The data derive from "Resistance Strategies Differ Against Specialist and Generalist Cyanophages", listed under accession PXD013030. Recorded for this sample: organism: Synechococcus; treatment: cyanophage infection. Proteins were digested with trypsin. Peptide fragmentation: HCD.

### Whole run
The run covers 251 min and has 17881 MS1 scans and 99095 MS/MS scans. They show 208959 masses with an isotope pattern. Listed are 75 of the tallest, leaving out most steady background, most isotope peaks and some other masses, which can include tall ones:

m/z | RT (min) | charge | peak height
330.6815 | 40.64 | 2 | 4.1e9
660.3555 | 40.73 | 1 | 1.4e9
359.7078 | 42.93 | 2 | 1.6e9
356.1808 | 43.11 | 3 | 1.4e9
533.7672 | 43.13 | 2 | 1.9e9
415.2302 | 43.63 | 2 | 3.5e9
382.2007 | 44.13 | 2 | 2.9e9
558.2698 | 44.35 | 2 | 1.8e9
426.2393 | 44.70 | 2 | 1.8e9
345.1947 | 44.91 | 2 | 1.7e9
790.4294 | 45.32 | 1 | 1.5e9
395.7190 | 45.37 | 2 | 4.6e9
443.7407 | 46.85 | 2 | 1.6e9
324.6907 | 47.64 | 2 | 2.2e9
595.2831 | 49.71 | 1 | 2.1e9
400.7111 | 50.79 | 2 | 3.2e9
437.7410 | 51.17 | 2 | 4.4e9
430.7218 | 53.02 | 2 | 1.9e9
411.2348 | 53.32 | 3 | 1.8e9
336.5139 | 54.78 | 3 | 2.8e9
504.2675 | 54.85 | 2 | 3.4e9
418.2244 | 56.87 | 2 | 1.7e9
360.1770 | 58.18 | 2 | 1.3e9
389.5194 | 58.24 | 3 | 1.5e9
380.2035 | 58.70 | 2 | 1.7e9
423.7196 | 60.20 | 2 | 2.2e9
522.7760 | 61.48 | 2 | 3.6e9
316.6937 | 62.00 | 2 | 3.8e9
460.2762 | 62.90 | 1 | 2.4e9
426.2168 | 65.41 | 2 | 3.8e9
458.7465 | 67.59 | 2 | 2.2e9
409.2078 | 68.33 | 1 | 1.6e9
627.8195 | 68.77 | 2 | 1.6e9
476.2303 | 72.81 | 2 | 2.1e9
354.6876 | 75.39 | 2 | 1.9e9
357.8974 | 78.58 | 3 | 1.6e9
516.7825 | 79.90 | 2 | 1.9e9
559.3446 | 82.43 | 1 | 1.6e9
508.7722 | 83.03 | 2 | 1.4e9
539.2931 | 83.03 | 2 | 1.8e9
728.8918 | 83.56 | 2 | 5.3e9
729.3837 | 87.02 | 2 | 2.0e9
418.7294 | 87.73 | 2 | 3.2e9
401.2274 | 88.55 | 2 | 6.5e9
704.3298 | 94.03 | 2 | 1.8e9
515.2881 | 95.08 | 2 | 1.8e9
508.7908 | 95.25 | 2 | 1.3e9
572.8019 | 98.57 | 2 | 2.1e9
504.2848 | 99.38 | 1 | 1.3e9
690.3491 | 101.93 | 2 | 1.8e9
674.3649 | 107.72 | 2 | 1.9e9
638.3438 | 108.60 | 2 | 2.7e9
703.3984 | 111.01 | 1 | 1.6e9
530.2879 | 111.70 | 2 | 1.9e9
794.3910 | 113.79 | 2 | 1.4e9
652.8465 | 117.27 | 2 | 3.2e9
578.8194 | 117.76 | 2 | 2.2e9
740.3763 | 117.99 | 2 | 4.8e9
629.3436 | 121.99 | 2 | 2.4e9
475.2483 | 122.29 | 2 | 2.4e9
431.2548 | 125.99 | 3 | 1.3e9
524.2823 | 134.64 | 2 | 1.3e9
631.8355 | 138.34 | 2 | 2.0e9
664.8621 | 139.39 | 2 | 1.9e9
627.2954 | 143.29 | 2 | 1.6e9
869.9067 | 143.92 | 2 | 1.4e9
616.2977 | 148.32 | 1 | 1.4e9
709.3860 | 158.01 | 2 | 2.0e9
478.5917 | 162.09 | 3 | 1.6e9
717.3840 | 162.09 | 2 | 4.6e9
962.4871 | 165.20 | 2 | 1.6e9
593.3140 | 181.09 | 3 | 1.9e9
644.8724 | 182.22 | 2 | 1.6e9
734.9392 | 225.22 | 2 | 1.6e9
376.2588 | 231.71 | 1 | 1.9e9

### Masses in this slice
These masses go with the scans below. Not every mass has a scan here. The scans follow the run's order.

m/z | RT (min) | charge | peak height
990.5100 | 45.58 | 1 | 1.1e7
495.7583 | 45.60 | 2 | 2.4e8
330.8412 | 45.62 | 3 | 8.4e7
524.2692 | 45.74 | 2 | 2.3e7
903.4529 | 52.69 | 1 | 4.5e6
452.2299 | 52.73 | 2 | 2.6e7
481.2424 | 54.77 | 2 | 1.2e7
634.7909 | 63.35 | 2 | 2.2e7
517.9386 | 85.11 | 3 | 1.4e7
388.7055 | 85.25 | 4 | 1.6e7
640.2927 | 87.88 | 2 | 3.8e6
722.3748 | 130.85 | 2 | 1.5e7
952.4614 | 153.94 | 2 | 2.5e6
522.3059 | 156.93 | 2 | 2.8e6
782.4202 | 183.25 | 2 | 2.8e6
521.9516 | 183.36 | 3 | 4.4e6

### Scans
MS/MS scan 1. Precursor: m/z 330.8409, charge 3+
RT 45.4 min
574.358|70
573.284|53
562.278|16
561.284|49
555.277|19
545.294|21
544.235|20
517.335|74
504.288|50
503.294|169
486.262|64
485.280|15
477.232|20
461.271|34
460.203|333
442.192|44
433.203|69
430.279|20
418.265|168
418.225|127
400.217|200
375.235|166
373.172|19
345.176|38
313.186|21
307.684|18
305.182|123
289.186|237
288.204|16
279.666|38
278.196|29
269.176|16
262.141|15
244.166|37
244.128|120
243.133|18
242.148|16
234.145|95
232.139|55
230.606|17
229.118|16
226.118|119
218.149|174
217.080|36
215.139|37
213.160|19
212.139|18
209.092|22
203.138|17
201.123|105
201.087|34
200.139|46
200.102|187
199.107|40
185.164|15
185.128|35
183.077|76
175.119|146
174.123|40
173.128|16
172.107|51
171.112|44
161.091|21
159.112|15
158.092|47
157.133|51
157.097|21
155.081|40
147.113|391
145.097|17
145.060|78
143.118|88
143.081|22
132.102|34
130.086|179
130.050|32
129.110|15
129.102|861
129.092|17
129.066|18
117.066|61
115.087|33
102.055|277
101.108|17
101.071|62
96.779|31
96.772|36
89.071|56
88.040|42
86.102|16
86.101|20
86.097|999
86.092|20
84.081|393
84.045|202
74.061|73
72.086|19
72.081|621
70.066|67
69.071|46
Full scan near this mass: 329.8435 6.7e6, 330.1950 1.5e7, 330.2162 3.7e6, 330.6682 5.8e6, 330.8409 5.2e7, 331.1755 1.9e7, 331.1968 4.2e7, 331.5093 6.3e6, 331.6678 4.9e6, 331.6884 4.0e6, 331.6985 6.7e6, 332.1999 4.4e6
What each peak is: y1²⁺ 74.061, immonium E-H2O 84.045, immonium K-NH3 84.081, immonium L/I 86.097, a1 88.040, immonium K 101.108, immonium E 102.055, y1-H2O 129.102, y1-NH3 130.086, y3²⁺ 145.097, y1 147.113, y2-H2O 200.139, y2-NH3 201.123, y2 218.149, b2-H2O 226.118, b4²⁺ 230.606, b2 244.128, y3 289.186, b3 345.176, y4-H2O 400.217, y4 418.225, b4-H2O 442.192, b4 460.203, a5 545.294, b5-H2O 555.277, b5 573.284
Candidate: DKTDIEAAK
Chance of being right: 99%
Competing matches: none in contention

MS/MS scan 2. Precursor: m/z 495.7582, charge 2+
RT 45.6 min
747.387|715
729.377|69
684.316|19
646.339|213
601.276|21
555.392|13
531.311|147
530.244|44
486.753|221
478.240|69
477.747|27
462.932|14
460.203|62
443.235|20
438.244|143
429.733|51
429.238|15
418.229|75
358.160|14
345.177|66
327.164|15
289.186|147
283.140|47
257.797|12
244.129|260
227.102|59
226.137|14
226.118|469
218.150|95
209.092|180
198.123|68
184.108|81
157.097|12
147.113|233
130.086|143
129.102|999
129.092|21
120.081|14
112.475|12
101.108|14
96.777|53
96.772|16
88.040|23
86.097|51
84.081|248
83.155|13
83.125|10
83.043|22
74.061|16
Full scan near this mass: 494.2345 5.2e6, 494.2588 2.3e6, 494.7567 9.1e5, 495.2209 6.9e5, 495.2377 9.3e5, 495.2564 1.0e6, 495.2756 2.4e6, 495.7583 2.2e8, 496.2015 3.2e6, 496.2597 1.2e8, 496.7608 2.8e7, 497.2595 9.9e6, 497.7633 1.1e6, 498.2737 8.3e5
The same neutral mass as scan 1, in a different charge state and at about the same time. Recurring here: scan 1's b2, b3, b4, y1, y2, y3 and y4.
What each peak is: immonium T 74.061, immonium K-NH3 84.081, immonium L/I 86.097, a1 88.040, immonium K 101.108, y1-H2O 129.102, y1-NH3 130.086, y1 147.113, y2 218.150, b2-H2O 226.118, b2-NH3 227.102, b2 244.129, y3 289.186, b3-H2O 327.164, b3 345.177, DIE internal 358.160, y4 418.229, y8-H2O²⁺ 429.238, y8-NH3²⁺ 429.733, y8²⁺ 438.244, b4 460.203, precursor-H2O²⁺ 486.753, y5 531.311, y6 646.339, b6-H2O 684.316, y7-H2O 729.377, y7 747.387
Candidate: DKTDIEAAK
Chance of being right: 99%
Competing matches: none in contention

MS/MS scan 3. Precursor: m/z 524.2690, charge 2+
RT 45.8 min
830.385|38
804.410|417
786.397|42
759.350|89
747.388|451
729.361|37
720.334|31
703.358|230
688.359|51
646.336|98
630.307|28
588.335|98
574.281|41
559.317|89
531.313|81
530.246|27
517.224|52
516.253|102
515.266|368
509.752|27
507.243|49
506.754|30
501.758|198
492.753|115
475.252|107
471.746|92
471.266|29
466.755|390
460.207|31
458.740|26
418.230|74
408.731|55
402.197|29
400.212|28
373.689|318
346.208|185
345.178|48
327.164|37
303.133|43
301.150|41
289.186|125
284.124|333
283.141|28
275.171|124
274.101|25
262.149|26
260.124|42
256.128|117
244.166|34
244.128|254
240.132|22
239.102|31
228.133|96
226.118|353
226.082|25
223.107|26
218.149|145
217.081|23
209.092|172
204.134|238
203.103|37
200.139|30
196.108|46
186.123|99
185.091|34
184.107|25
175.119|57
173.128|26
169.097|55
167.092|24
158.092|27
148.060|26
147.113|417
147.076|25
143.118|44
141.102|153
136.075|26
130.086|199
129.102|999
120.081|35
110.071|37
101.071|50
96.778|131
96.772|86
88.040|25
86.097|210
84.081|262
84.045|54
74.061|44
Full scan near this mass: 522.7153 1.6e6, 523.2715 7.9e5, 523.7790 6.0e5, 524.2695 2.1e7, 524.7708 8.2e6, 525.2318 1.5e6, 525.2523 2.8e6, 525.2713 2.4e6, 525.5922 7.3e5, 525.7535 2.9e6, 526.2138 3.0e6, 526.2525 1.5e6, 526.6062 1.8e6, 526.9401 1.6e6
Compared with scan 2, this peptide measures about 57.02 Da heavier. Recurring here: that scan's b2, b3, y1, y2, y3, y4 and y5. Shifted by that mass, divided by the ion's charge: scan 2's b4 to 517.224, y6 to 703.358, y7 to 804.410, y8²⁺ to 466.755.
What each peak is: immonium T 74.061, immonium E-H2O 84.045, immonium K-NH3 84.081, immonium L/I 86.097, a1 88.040, y1-H2O 129.102, y1-NH3 130.086, y1 147.113, y2-H2O 200.139, y2 218.149, b2-H2O 226.118, b2 244.128, y3 289.186, b3-H2O 327.164, b3 345.178, KTD[Carbamidomethyl] internal 402.197, y4 418.230, y8²⁺ 466.755, precursor-H2O²⁺ 515.266, b4 517.224, y5 531.313, b5 630.307, y6 703.358, b6 759.350, y7-H2O 786.397, y7 804.410, b7 830.385
Candidate: DKTD[Carbamidomethyl]IEAAK
Chance of being right: 70%
Competing matches: DK[Carbamidomethyl]TDIEAAK (prob. 5%); other (prob. 25%)
Too few site-determining ions to place the modification firmly.

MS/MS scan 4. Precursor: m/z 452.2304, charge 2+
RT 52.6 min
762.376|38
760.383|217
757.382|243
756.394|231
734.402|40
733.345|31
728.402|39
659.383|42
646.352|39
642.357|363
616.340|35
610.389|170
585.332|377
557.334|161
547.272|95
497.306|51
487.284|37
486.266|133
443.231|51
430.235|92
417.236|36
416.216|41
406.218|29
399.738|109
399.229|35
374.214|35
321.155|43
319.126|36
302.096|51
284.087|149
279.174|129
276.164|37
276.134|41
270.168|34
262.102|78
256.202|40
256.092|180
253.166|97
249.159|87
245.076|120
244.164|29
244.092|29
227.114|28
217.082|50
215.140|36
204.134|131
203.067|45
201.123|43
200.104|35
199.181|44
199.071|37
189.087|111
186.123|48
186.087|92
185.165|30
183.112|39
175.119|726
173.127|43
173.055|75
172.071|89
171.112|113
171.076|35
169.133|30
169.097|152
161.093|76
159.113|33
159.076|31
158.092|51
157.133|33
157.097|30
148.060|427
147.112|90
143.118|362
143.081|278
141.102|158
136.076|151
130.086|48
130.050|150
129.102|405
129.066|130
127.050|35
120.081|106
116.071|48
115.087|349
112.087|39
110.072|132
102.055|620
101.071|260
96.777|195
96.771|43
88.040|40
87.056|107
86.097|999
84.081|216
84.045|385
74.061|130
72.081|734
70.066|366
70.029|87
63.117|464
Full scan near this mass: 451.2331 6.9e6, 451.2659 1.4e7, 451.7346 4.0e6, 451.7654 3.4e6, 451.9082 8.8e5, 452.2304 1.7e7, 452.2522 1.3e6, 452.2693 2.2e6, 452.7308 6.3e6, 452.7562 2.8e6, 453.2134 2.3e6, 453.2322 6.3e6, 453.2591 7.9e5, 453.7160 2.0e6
What each peak is: immonium V 72.081, immonium E-H2O 84.045, immonium L/I 86.097, immonium N 87.056, immonium E 102.055, immonium R-NH3 112.087, y1-H2O 130.050, y1 148.060, y2-H2O 244.092, y2-NH3 245.076, b2-NH3 253.166, y2 262.102, y3-NH3 302.096, y3 319.126, b3 399.229, precursor-H2O²⁺ 443.231, b4 486.266, b5 585.332, b6 642.357, a7 728.402, b7 756.394
Candidate: LRESVGNE
Chance of being right: 95%
Competing matches: none in contention

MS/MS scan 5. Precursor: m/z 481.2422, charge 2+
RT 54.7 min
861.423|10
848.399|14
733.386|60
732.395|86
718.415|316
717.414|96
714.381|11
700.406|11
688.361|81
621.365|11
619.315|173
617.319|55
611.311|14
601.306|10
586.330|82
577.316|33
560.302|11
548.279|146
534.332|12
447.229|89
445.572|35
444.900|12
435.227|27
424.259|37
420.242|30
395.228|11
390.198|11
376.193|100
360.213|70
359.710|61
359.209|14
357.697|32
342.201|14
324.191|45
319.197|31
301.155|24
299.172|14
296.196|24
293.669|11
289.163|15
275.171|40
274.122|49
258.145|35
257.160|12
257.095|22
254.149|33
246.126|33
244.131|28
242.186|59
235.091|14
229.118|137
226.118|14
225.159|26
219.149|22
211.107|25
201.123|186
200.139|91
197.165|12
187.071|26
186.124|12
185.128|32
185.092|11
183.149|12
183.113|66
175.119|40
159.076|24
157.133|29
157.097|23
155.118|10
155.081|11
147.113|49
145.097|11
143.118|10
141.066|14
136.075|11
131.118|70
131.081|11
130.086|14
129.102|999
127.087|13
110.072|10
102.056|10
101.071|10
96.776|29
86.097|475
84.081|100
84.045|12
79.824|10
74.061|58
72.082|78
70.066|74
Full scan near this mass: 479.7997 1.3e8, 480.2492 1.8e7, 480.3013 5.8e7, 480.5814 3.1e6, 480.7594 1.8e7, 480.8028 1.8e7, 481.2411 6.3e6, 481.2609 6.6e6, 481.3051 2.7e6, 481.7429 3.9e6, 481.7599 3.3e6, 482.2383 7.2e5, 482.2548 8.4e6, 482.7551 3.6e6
What each peak is: immonium V 72.082, immonium Q-NH3 84.045, immonium K-NH3 84.081, immonium L/I 86.097, immonium Q 101.071, y1-H2O 129.102, y1-NH3 130.086, y1 147.113, a2 246.126, y2-H2O 257.160, y2-NH3 258.145, b2 274.122, y2 275.171, y3 390.198, y5 560.302, y6 617.319, y7 688.361, y8 848.399
Candidate: LC[Carbamidomethyl]AGAVDQK
Chance of being right: 99%
Competing matches: none in contention

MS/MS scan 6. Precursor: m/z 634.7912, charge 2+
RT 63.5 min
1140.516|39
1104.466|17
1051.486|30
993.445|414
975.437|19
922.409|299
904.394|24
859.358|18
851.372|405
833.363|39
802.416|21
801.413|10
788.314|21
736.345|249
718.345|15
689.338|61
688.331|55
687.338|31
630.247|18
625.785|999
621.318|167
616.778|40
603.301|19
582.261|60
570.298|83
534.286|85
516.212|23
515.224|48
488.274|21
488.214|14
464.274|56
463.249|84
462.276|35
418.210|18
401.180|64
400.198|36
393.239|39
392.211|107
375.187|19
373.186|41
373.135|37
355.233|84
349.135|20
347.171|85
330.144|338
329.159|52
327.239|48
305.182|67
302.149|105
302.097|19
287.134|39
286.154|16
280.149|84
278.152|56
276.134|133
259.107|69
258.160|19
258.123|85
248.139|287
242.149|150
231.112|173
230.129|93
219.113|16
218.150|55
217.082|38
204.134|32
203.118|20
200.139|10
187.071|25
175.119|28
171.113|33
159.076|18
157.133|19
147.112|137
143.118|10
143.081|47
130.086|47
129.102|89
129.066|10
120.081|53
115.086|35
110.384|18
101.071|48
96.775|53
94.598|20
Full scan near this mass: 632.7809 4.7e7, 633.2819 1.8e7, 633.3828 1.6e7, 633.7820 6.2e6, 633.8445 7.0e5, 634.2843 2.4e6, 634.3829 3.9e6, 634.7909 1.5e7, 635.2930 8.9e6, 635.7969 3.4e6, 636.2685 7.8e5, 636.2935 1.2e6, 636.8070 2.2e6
What each peak is: a1 101.071, AA-CO internal 115.086, immonium F 120.081, y1-H2O 129.102, y1-NH3 130.086, AA internal 143.081, y1 147.112, SA internal 159.076, AD internal 187.071, y2-H2O 200.139, y2 218.150, FA internal 219.113, a2 248.139, b2-H2O 258.123, b2-NH3 259.107, b2 276.134, ADD internal 302.097, y3 305.182, b3-H2O 329.159, b3-NH3 330.144, b3 347.171, AADD internal 373.135, y4-NH3 375.187, y4 392.211, b4-H2O 400.198, b4-NH3 401.180, b4 418.210, y5 463.249, b5-H2O 515.224, b5-NH3 516.212, y6 534.286, y7 621.318, precursor-H2O²⁺ 625.785, b6-H2O 630.247, y8 736.345, b8-H2O 788.314, y9-H2O 833.363, y9 851.372, b9-H2O 859.358, y10-H2O 904.394, y10 922.409, y11-H2O 975.437, y11 993.445, b12-H2O 1104.466, y12 1140.516
Candidate: QFAADDSAASSAK
Chance of being right: 99%
Competing matches: none in contention

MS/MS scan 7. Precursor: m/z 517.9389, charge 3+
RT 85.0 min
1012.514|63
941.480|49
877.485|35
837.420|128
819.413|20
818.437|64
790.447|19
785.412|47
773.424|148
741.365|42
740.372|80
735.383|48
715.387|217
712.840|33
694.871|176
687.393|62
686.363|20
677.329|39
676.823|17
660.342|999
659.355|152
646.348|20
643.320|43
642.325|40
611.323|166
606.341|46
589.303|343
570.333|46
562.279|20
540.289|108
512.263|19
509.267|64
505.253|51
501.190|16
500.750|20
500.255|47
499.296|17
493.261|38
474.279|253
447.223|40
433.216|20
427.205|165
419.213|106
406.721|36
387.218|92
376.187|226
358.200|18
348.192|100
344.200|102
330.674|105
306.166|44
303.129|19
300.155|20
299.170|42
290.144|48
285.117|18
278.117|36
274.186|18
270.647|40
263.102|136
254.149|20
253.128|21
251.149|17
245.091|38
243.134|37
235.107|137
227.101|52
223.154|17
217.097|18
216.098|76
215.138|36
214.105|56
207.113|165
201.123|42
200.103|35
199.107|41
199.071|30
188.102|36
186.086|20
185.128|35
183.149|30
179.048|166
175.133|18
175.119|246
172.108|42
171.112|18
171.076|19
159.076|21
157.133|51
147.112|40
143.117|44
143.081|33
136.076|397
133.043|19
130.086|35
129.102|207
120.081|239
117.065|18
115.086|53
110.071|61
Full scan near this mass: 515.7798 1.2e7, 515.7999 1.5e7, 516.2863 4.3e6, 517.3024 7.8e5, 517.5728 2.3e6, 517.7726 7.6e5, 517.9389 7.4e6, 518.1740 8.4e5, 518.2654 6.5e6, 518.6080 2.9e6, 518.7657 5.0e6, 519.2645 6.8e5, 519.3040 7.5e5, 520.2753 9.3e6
What each peak is: immonium H 110.071, immonium Y 136.076, y1 175.119, a2 207.113, y3²⁺ 214.105, b2-H2O 217.097, b2 235.107, b4²⁺ 253.128, y4²⁺ 270.647, y2 290.144, y5²⁺ 306.166, b6²⁺ 358.200, b7²⁺ 406.721, y7²⁺ 419.213, y3 427.205, b4 505.253, precursor-NH3³⁺ 512.263, y4 540.289, y5 611.323, y11²⁺ 659.355, y12-NH3²⁺ 686.363, a6 687.393, y12²⁺ 694.871, b6 715.387, y6 740.372, y7-H2O 819.413, y7 837.420, b8 941.480, b9 1012.514
Candidate: YANRPLPEALHDR
Chance of being right: 99%
Competing matches: none in contention

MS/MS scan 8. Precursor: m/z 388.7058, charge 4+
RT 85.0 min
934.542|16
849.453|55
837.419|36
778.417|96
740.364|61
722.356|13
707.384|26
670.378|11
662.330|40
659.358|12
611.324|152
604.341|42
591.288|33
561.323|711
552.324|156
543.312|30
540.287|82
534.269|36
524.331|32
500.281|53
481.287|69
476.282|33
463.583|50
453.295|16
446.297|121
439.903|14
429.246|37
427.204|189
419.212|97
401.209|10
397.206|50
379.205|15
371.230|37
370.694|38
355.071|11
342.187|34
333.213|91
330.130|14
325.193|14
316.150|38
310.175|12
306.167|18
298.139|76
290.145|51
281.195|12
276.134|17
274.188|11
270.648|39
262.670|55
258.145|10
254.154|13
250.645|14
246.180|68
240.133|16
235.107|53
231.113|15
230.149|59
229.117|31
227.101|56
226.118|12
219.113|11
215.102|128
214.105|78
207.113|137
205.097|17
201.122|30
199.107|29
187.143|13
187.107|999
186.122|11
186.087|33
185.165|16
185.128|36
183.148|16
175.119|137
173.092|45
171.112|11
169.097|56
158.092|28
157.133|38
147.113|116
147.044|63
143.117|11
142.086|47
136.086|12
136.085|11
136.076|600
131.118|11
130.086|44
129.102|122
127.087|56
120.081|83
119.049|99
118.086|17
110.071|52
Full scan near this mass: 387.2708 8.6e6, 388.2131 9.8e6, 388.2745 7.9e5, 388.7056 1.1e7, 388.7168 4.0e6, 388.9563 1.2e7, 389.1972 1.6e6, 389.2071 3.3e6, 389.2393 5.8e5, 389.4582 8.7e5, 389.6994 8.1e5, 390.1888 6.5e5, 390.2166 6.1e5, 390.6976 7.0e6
Same neutral mass as scan 7, in a different charge state and at about the same time. Recurring here: that scan's y4, y4²⁺, y5, y5²⁺, y6, y7, y7²⁺ and y11²⁺.
What each peak is: immonium H 110.071, immonium Y 136.076, y1-NH3 158.092, y1 175.119, y3-H2O²⁺ 205.097, a2 207.113, y3²⁺ 214.105, b2 235.107, y4²⁺ 270.648, y2 290.145, PEA internal 298.139, y5²⁺ 306.167, ANR internal 342.187, y7²⁺ 419.212, y3 427.204, y11³⁺ 439.903, y12³⁺ 463.583, NRPL internal 481.287, y4 540.287, y5 611.324, y11²⁺ 659.358, y6-H2O 722.356, y6 740.364, y7 837.419
Candidate: YANRPLPEALHDR
Chance of being right: 99%
Competing matches: none in contention

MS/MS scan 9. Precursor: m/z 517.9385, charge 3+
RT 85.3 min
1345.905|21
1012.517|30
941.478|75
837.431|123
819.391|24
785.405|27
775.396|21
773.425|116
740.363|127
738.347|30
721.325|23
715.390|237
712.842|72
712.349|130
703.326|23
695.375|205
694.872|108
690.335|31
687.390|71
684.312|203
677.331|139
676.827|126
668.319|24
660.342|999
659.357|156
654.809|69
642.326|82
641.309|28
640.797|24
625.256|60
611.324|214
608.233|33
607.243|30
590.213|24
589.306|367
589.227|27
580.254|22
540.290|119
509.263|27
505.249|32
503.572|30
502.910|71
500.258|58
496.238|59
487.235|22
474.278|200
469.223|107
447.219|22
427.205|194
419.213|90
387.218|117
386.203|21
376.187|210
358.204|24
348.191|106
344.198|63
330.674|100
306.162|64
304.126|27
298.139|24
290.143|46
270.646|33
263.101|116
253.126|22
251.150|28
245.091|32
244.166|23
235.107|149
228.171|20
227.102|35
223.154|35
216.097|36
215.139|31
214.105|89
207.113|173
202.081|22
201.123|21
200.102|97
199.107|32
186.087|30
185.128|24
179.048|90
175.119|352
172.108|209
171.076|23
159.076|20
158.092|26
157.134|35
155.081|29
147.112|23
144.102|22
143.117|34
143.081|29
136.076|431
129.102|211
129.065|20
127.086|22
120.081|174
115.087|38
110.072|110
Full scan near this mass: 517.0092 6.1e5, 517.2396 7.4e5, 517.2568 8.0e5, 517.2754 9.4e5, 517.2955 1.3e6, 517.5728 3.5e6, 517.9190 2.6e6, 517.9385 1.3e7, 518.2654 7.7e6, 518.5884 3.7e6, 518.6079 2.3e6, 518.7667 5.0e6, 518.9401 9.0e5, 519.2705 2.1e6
The same neutral mass as scan 8, at another charge and at about the same time. The peaks in common include scan 8's y4, y4²⁺, y5, y5²⁺, y6, y7, y7²⁺ and y11²⁺.
What each peak is: immonium H 110.072, immonium Y 136.076, y1-NH3 158.092, y1 175.119, a2 207.113, y3²⁺ 214.105, b2 235.107, b4²⁺ 253.126, y4²⁺ 270.646, y2 290.143, PEA internal 298.139, y5²⁺ 306.162, b6²⁺ 358.204, y7²⁺ 419.213, y3 427.205, b4-H2O 487.235, b4 505.249, y4 540.290, y5 611.324, y11²⁺ 659.357, a6 687.390, y12²⁺ 694.872, b6 715.390, y6 740.363, y7 837.431, b8 941.478, b9 1012.517
Candidate: YANRPLPEALHDR
Chance of being right: 99%
Competing matches: none in contention

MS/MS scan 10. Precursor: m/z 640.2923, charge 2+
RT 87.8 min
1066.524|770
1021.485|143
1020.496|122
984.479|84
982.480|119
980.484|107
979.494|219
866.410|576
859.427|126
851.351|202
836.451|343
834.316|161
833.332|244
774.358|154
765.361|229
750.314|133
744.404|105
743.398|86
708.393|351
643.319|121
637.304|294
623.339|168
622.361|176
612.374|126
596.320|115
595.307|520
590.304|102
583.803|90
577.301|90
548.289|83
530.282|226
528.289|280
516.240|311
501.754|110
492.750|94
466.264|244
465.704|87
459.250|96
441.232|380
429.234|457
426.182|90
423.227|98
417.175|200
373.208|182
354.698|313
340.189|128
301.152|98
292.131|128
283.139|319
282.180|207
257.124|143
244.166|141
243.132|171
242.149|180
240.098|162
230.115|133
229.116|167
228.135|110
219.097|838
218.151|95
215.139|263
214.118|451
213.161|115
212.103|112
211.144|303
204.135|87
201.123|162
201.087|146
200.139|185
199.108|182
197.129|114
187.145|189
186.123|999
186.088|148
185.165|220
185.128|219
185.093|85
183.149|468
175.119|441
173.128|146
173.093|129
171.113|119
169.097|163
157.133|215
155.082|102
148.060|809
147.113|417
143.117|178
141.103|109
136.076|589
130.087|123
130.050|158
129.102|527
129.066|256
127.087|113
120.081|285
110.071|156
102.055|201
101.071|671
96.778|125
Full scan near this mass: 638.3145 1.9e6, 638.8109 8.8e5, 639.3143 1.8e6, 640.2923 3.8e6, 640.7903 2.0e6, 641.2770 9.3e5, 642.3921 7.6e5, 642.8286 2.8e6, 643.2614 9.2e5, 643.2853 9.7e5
What each peak is: immonium Q 101.071, immonium E 102.055, y1-H2O 130.050, immonium Y 136.076, y1 148.060, y2-H2O 201.087, y2 219.097, y4 429.234, y5 530.282, b7 851.351
Candidate: YTQDNQTPIAE
Chance of being right: 75%
Competing matches: other (prob. 25%)

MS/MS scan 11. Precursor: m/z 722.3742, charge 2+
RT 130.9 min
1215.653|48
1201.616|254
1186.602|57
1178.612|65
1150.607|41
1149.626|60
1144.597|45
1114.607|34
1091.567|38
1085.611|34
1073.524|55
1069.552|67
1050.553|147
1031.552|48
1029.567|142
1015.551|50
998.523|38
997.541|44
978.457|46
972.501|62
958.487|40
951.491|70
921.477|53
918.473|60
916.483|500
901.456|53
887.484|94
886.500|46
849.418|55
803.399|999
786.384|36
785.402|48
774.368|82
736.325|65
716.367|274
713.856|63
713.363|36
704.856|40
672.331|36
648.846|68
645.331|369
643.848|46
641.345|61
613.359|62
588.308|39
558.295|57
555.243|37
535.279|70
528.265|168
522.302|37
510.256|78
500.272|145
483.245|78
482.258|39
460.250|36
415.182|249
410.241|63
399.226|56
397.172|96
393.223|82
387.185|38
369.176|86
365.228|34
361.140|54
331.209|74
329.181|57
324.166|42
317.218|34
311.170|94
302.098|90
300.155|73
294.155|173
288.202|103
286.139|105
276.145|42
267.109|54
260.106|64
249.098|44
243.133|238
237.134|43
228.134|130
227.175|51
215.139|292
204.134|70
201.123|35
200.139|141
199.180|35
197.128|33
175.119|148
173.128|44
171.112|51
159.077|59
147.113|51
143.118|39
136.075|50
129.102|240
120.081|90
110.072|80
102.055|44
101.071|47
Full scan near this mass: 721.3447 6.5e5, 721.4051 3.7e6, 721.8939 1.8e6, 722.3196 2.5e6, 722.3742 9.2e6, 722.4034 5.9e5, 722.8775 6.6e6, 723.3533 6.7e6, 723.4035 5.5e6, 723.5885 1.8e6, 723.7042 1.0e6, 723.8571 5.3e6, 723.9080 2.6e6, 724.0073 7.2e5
What each peak is: immonium Q 101.071, immonium E 102.055, SA internal 159.077, LS-CO internal 173.128, y1 175.119, LL-CO internal 199.180, LS internal 201.123, a2 215.139, LL internal 227.175, b2 243.133, GDL internal 286.139, b3 300.155, EGD internal 302.098, LSAG internal 329.181, y3 331.209, a4 387.185, b4-H2O 397.172, GDLL internal 399.226, b4 415.182, y4 460.250, a5 500.272, b5-H2O 510.256, b5 528.265, y5 588.308, a6 613.359, b6 641.345, y6 645.331, precursor-H2O²⁺ 713.363, precursor-NH3²⁺ 713.856, y7 716.367, y8 803.399, y9 916.483, y10 1029.567, y11 1144.597, y12 1201.616
Candidate: LEGDLLSAGQEGVR
Chance of being right: 99%
Competing matches: none in contention
Further peaks fit a co-eluting peptide: VC[Carbamidomethyl]LDALESPAASGR [z=2] - b2 260.106, y6 558.295, y8 774.368, y10 958.487, y11 1073.524, y12 1186.602

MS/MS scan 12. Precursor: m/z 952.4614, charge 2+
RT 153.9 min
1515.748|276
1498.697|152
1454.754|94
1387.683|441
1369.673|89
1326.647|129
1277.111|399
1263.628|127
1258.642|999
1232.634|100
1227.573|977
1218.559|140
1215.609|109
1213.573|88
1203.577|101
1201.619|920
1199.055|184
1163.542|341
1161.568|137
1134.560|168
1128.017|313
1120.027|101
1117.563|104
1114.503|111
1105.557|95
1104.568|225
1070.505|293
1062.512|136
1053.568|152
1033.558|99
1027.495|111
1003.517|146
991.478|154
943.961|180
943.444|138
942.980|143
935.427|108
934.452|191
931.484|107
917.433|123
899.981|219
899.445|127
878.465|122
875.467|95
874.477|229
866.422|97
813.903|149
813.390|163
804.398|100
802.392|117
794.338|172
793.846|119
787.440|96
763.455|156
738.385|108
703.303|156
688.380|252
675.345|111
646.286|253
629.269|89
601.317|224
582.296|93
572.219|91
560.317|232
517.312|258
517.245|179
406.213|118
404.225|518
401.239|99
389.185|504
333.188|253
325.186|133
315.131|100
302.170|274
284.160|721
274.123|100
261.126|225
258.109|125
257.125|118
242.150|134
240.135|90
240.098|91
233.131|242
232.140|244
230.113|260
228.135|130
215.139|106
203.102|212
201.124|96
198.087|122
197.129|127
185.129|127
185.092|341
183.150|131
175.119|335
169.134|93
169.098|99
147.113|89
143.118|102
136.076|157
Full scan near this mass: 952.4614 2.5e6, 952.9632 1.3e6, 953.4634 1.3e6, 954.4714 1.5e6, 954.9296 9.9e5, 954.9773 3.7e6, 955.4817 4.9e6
What each peak is: y1 175.119, b2-CH4SO 197.129, ATG internal 230.113, y2 232.140, a2 233.131, b2 261.126, QEG internal 315.131, b3-CH4SO 325.186, y3 333.188, b3 389.185, y4 404.225, b4 517.245, y5 517.312, y11²⁺ 601.317, b5 646.286, b6 703.303, y15-H2O²⁺ 813.390, y8 878.465, precursor-NH3²⁺ 943.961, y10 1104.568, y11 1201.619, y12 1258.642, y13-H2O 1369.673, y13 1387.683, y14 1515.748
Candidate: M[Oxidation]LQQEGPPEDFVIATGR
Chance of being right: 99%
Competing matches: none in contention

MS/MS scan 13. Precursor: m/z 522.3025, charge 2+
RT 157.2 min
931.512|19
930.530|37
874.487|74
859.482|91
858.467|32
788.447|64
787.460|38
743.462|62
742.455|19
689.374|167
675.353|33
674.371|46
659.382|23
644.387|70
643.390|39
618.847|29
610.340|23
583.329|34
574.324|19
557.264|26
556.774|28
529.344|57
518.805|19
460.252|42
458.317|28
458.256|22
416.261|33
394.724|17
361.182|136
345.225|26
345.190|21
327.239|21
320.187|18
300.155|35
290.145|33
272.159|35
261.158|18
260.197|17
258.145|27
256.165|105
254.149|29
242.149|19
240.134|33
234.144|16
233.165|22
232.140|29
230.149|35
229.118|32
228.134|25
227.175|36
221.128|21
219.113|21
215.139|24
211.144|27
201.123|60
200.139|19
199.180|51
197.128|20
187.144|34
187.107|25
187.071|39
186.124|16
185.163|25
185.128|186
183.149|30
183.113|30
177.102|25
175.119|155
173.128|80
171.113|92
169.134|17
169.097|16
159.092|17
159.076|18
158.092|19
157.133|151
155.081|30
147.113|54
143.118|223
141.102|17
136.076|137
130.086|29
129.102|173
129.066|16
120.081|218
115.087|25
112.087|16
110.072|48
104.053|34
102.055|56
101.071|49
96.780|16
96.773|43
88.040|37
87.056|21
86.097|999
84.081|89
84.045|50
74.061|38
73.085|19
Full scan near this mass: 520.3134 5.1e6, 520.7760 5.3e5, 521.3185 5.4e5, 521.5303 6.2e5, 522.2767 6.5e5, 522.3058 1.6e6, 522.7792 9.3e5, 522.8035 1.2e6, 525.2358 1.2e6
What each peak is: immonium L/I 86.097, immonium R-NH3 112.087, a2 157.133, y1-NH3 158.092, y1 175.119, b2 185.128, y2 232.140, AAV internal 242.149, b3 256.165, y6²⁺ 345.190, y3 345.225, y7²⁺ 394.724, y5 529.344, y6 689.374, y7 788.447, y8 859.482
Candidate: LAAVC[Carbamidomethyl]ALLGR
Chance of being right: 99%
Competing matches: none in contention

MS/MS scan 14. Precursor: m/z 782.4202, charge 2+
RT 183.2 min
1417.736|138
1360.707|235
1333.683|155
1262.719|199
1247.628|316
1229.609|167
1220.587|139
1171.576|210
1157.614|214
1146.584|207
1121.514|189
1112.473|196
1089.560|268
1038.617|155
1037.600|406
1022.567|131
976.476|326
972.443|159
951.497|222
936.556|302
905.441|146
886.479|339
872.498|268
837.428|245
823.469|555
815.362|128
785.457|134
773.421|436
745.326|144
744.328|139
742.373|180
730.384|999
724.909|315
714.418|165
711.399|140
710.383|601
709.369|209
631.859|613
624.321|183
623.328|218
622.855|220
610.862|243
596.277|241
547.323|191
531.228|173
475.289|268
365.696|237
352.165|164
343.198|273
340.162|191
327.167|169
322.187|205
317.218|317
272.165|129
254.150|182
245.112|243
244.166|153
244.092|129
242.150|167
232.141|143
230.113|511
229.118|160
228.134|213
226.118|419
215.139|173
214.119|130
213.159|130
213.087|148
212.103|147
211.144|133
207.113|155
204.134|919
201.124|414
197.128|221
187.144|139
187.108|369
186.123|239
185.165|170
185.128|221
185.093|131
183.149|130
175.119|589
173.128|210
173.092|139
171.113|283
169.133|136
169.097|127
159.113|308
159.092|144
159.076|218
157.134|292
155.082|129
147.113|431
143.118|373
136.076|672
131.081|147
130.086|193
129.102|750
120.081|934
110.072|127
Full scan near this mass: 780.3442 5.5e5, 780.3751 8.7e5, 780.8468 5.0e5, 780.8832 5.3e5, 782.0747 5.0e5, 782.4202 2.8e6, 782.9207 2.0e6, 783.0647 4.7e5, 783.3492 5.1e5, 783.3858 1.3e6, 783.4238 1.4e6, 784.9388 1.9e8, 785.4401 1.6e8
What each peak is: y1-H2O 129.102, y1-NH3 130.086, immonium Y 136.076, y1 147.113, y2-H2O 186.123, y2-NH3 187.108, a2 201.124, y2 204.134, b2 229.118, ALG internal 242.150, y3 317.218, ALGT internal 343.198, y5 475.289, y11²⁺ 610.862, b11²⁺ 624.321, b13²⁺ 709.369, y13²⁺ 724.909, b6 742.373, precursor-H2O²⁺ 773.421, b7 905.441, b8 976.476, b9 1089.560, b10 1146.584, b11-H2O 1229.609, b11 1247.628, b12 1360.707, b13 1417.736
Candidate: DLDRIEYALGTIGK
Chance of being right: 99%
Competing matches: none in contention

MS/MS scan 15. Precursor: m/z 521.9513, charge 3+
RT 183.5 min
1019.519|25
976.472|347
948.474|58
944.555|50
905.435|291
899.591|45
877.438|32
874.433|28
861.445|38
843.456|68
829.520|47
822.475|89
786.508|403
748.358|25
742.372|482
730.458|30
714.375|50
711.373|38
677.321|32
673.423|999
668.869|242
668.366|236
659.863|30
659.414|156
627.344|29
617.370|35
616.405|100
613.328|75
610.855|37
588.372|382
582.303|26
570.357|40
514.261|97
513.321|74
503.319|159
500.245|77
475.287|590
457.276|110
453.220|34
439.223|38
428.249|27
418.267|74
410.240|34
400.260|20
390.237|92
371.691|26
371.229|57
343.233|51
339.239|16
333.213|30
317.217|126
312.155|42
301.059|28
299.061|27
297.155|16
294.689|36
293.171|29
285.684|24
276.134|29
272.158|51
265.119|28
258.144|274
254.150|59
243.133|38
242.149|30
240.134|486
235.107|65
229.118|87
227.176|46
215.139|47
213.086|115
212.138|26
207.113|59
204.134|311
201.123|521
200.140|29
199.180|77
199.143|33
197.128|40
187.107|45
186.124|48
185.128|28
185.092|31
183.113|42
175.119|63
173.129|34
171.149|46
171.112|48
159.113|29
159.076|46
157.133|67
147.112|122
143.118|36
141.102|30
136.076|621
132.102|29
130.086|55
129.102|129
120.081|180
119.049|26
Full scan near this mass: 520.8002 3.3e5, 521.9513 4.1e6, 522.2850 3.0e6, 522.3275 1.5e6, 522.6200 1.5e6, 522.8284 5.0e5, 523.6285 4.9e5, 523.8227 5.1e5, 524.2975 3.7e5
Same neutral mass as scan 14, at another charge and at about the same time. Shared peaks include scan 14's b6, b7, b8, y1, y2, y3, y5 and y11²⁺.
What each peak is: y1-H2O 129.102, y1-NH3 130.086, immonium Y 136.076, LG-CO internal 143.118, y1 147.112, AL-CO internal 157.133, GT internal 159.076, y3²⁺ 159.113, LG internal 171.112, AL internal 185.128, y2-H2O 186.124, y2-NH3 187.107, TI-H2O internal 197.128, a2 201.123, y2 204.134, YA-CO internal 207.113, TI internal 215.139, b2 229.118, YA internal 235.107, ALG internal 242.149, IE internal 243.133, LGT-H2O internal 254.150, LGT internal 272.158, y6-H2O²⁺ 285.684, y6²⁺ 294.689, y3 317.217, b6²⁺ 371.691, y4-H2O 400.260, y4 418.267, b7²⁺ 453.220, y5-H2O 457.276, y5 475.287, b4 500.245, DRIE internal 514.261, y6-H2O 570.357, y6 588.372, y11²⁺ 610.855, b5 613.328, y7 659.414, y12²⁺ 668.366, y12²⁺ isotope 668.869, a6 714.375, b6 742.372, y8 822.475, a7 877.438, b7 905.435, a8 948.474, b8 976.472
Candidate: DLDRIEYALGTIGK
Chance of being right: 99%
Competing matches: none in contention
Further peaks fit a co-eluting peptide: GSLLGIIGSVK [z=2] - b3 258.144, y3 333.213, b4 371.229, y4 390.237, b5 428.249, y5 503.319, y6 616.405, y7 673.423, y8 786.508, y9 899.591

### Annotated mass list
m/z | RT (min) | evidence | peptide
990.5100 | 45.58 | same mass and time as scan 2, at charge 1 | DKTDIEAAK
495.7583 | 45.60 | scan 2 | DKTDIEAAK
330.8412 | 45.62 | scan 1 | DKTDIEAAK
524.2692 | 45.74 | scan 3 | DKTD[Carbamidomethyl]IEAAK (uncertain)
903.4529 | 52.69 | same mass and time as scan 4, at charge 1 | LRESVGNE
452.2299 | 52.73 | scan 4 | LRESVGNE
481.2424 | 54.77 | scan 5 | LC[Carbamidomethyl]AGAVDQK
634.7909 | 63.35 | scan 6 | QFAADDSAASSAK
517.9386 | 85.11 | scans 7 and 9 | YANRPLPEALHDR
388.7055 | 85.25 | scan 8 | YANRPLPEALHDR
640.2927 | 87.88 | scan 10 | YTQDNQTPIAE (uncertain)
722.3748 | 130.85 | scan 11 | LEGDLLSAGQEGVR
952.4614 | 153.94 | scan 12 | M[Oxidation]LQQEGPPEDFVIATGR
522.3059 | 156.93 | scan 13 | LAAVC[Carbamidomethyl]ALLGR
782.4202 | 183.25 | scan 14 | DLDRIEYALGTIGK
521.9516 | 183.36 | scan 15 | DLDRIEYALGTIGK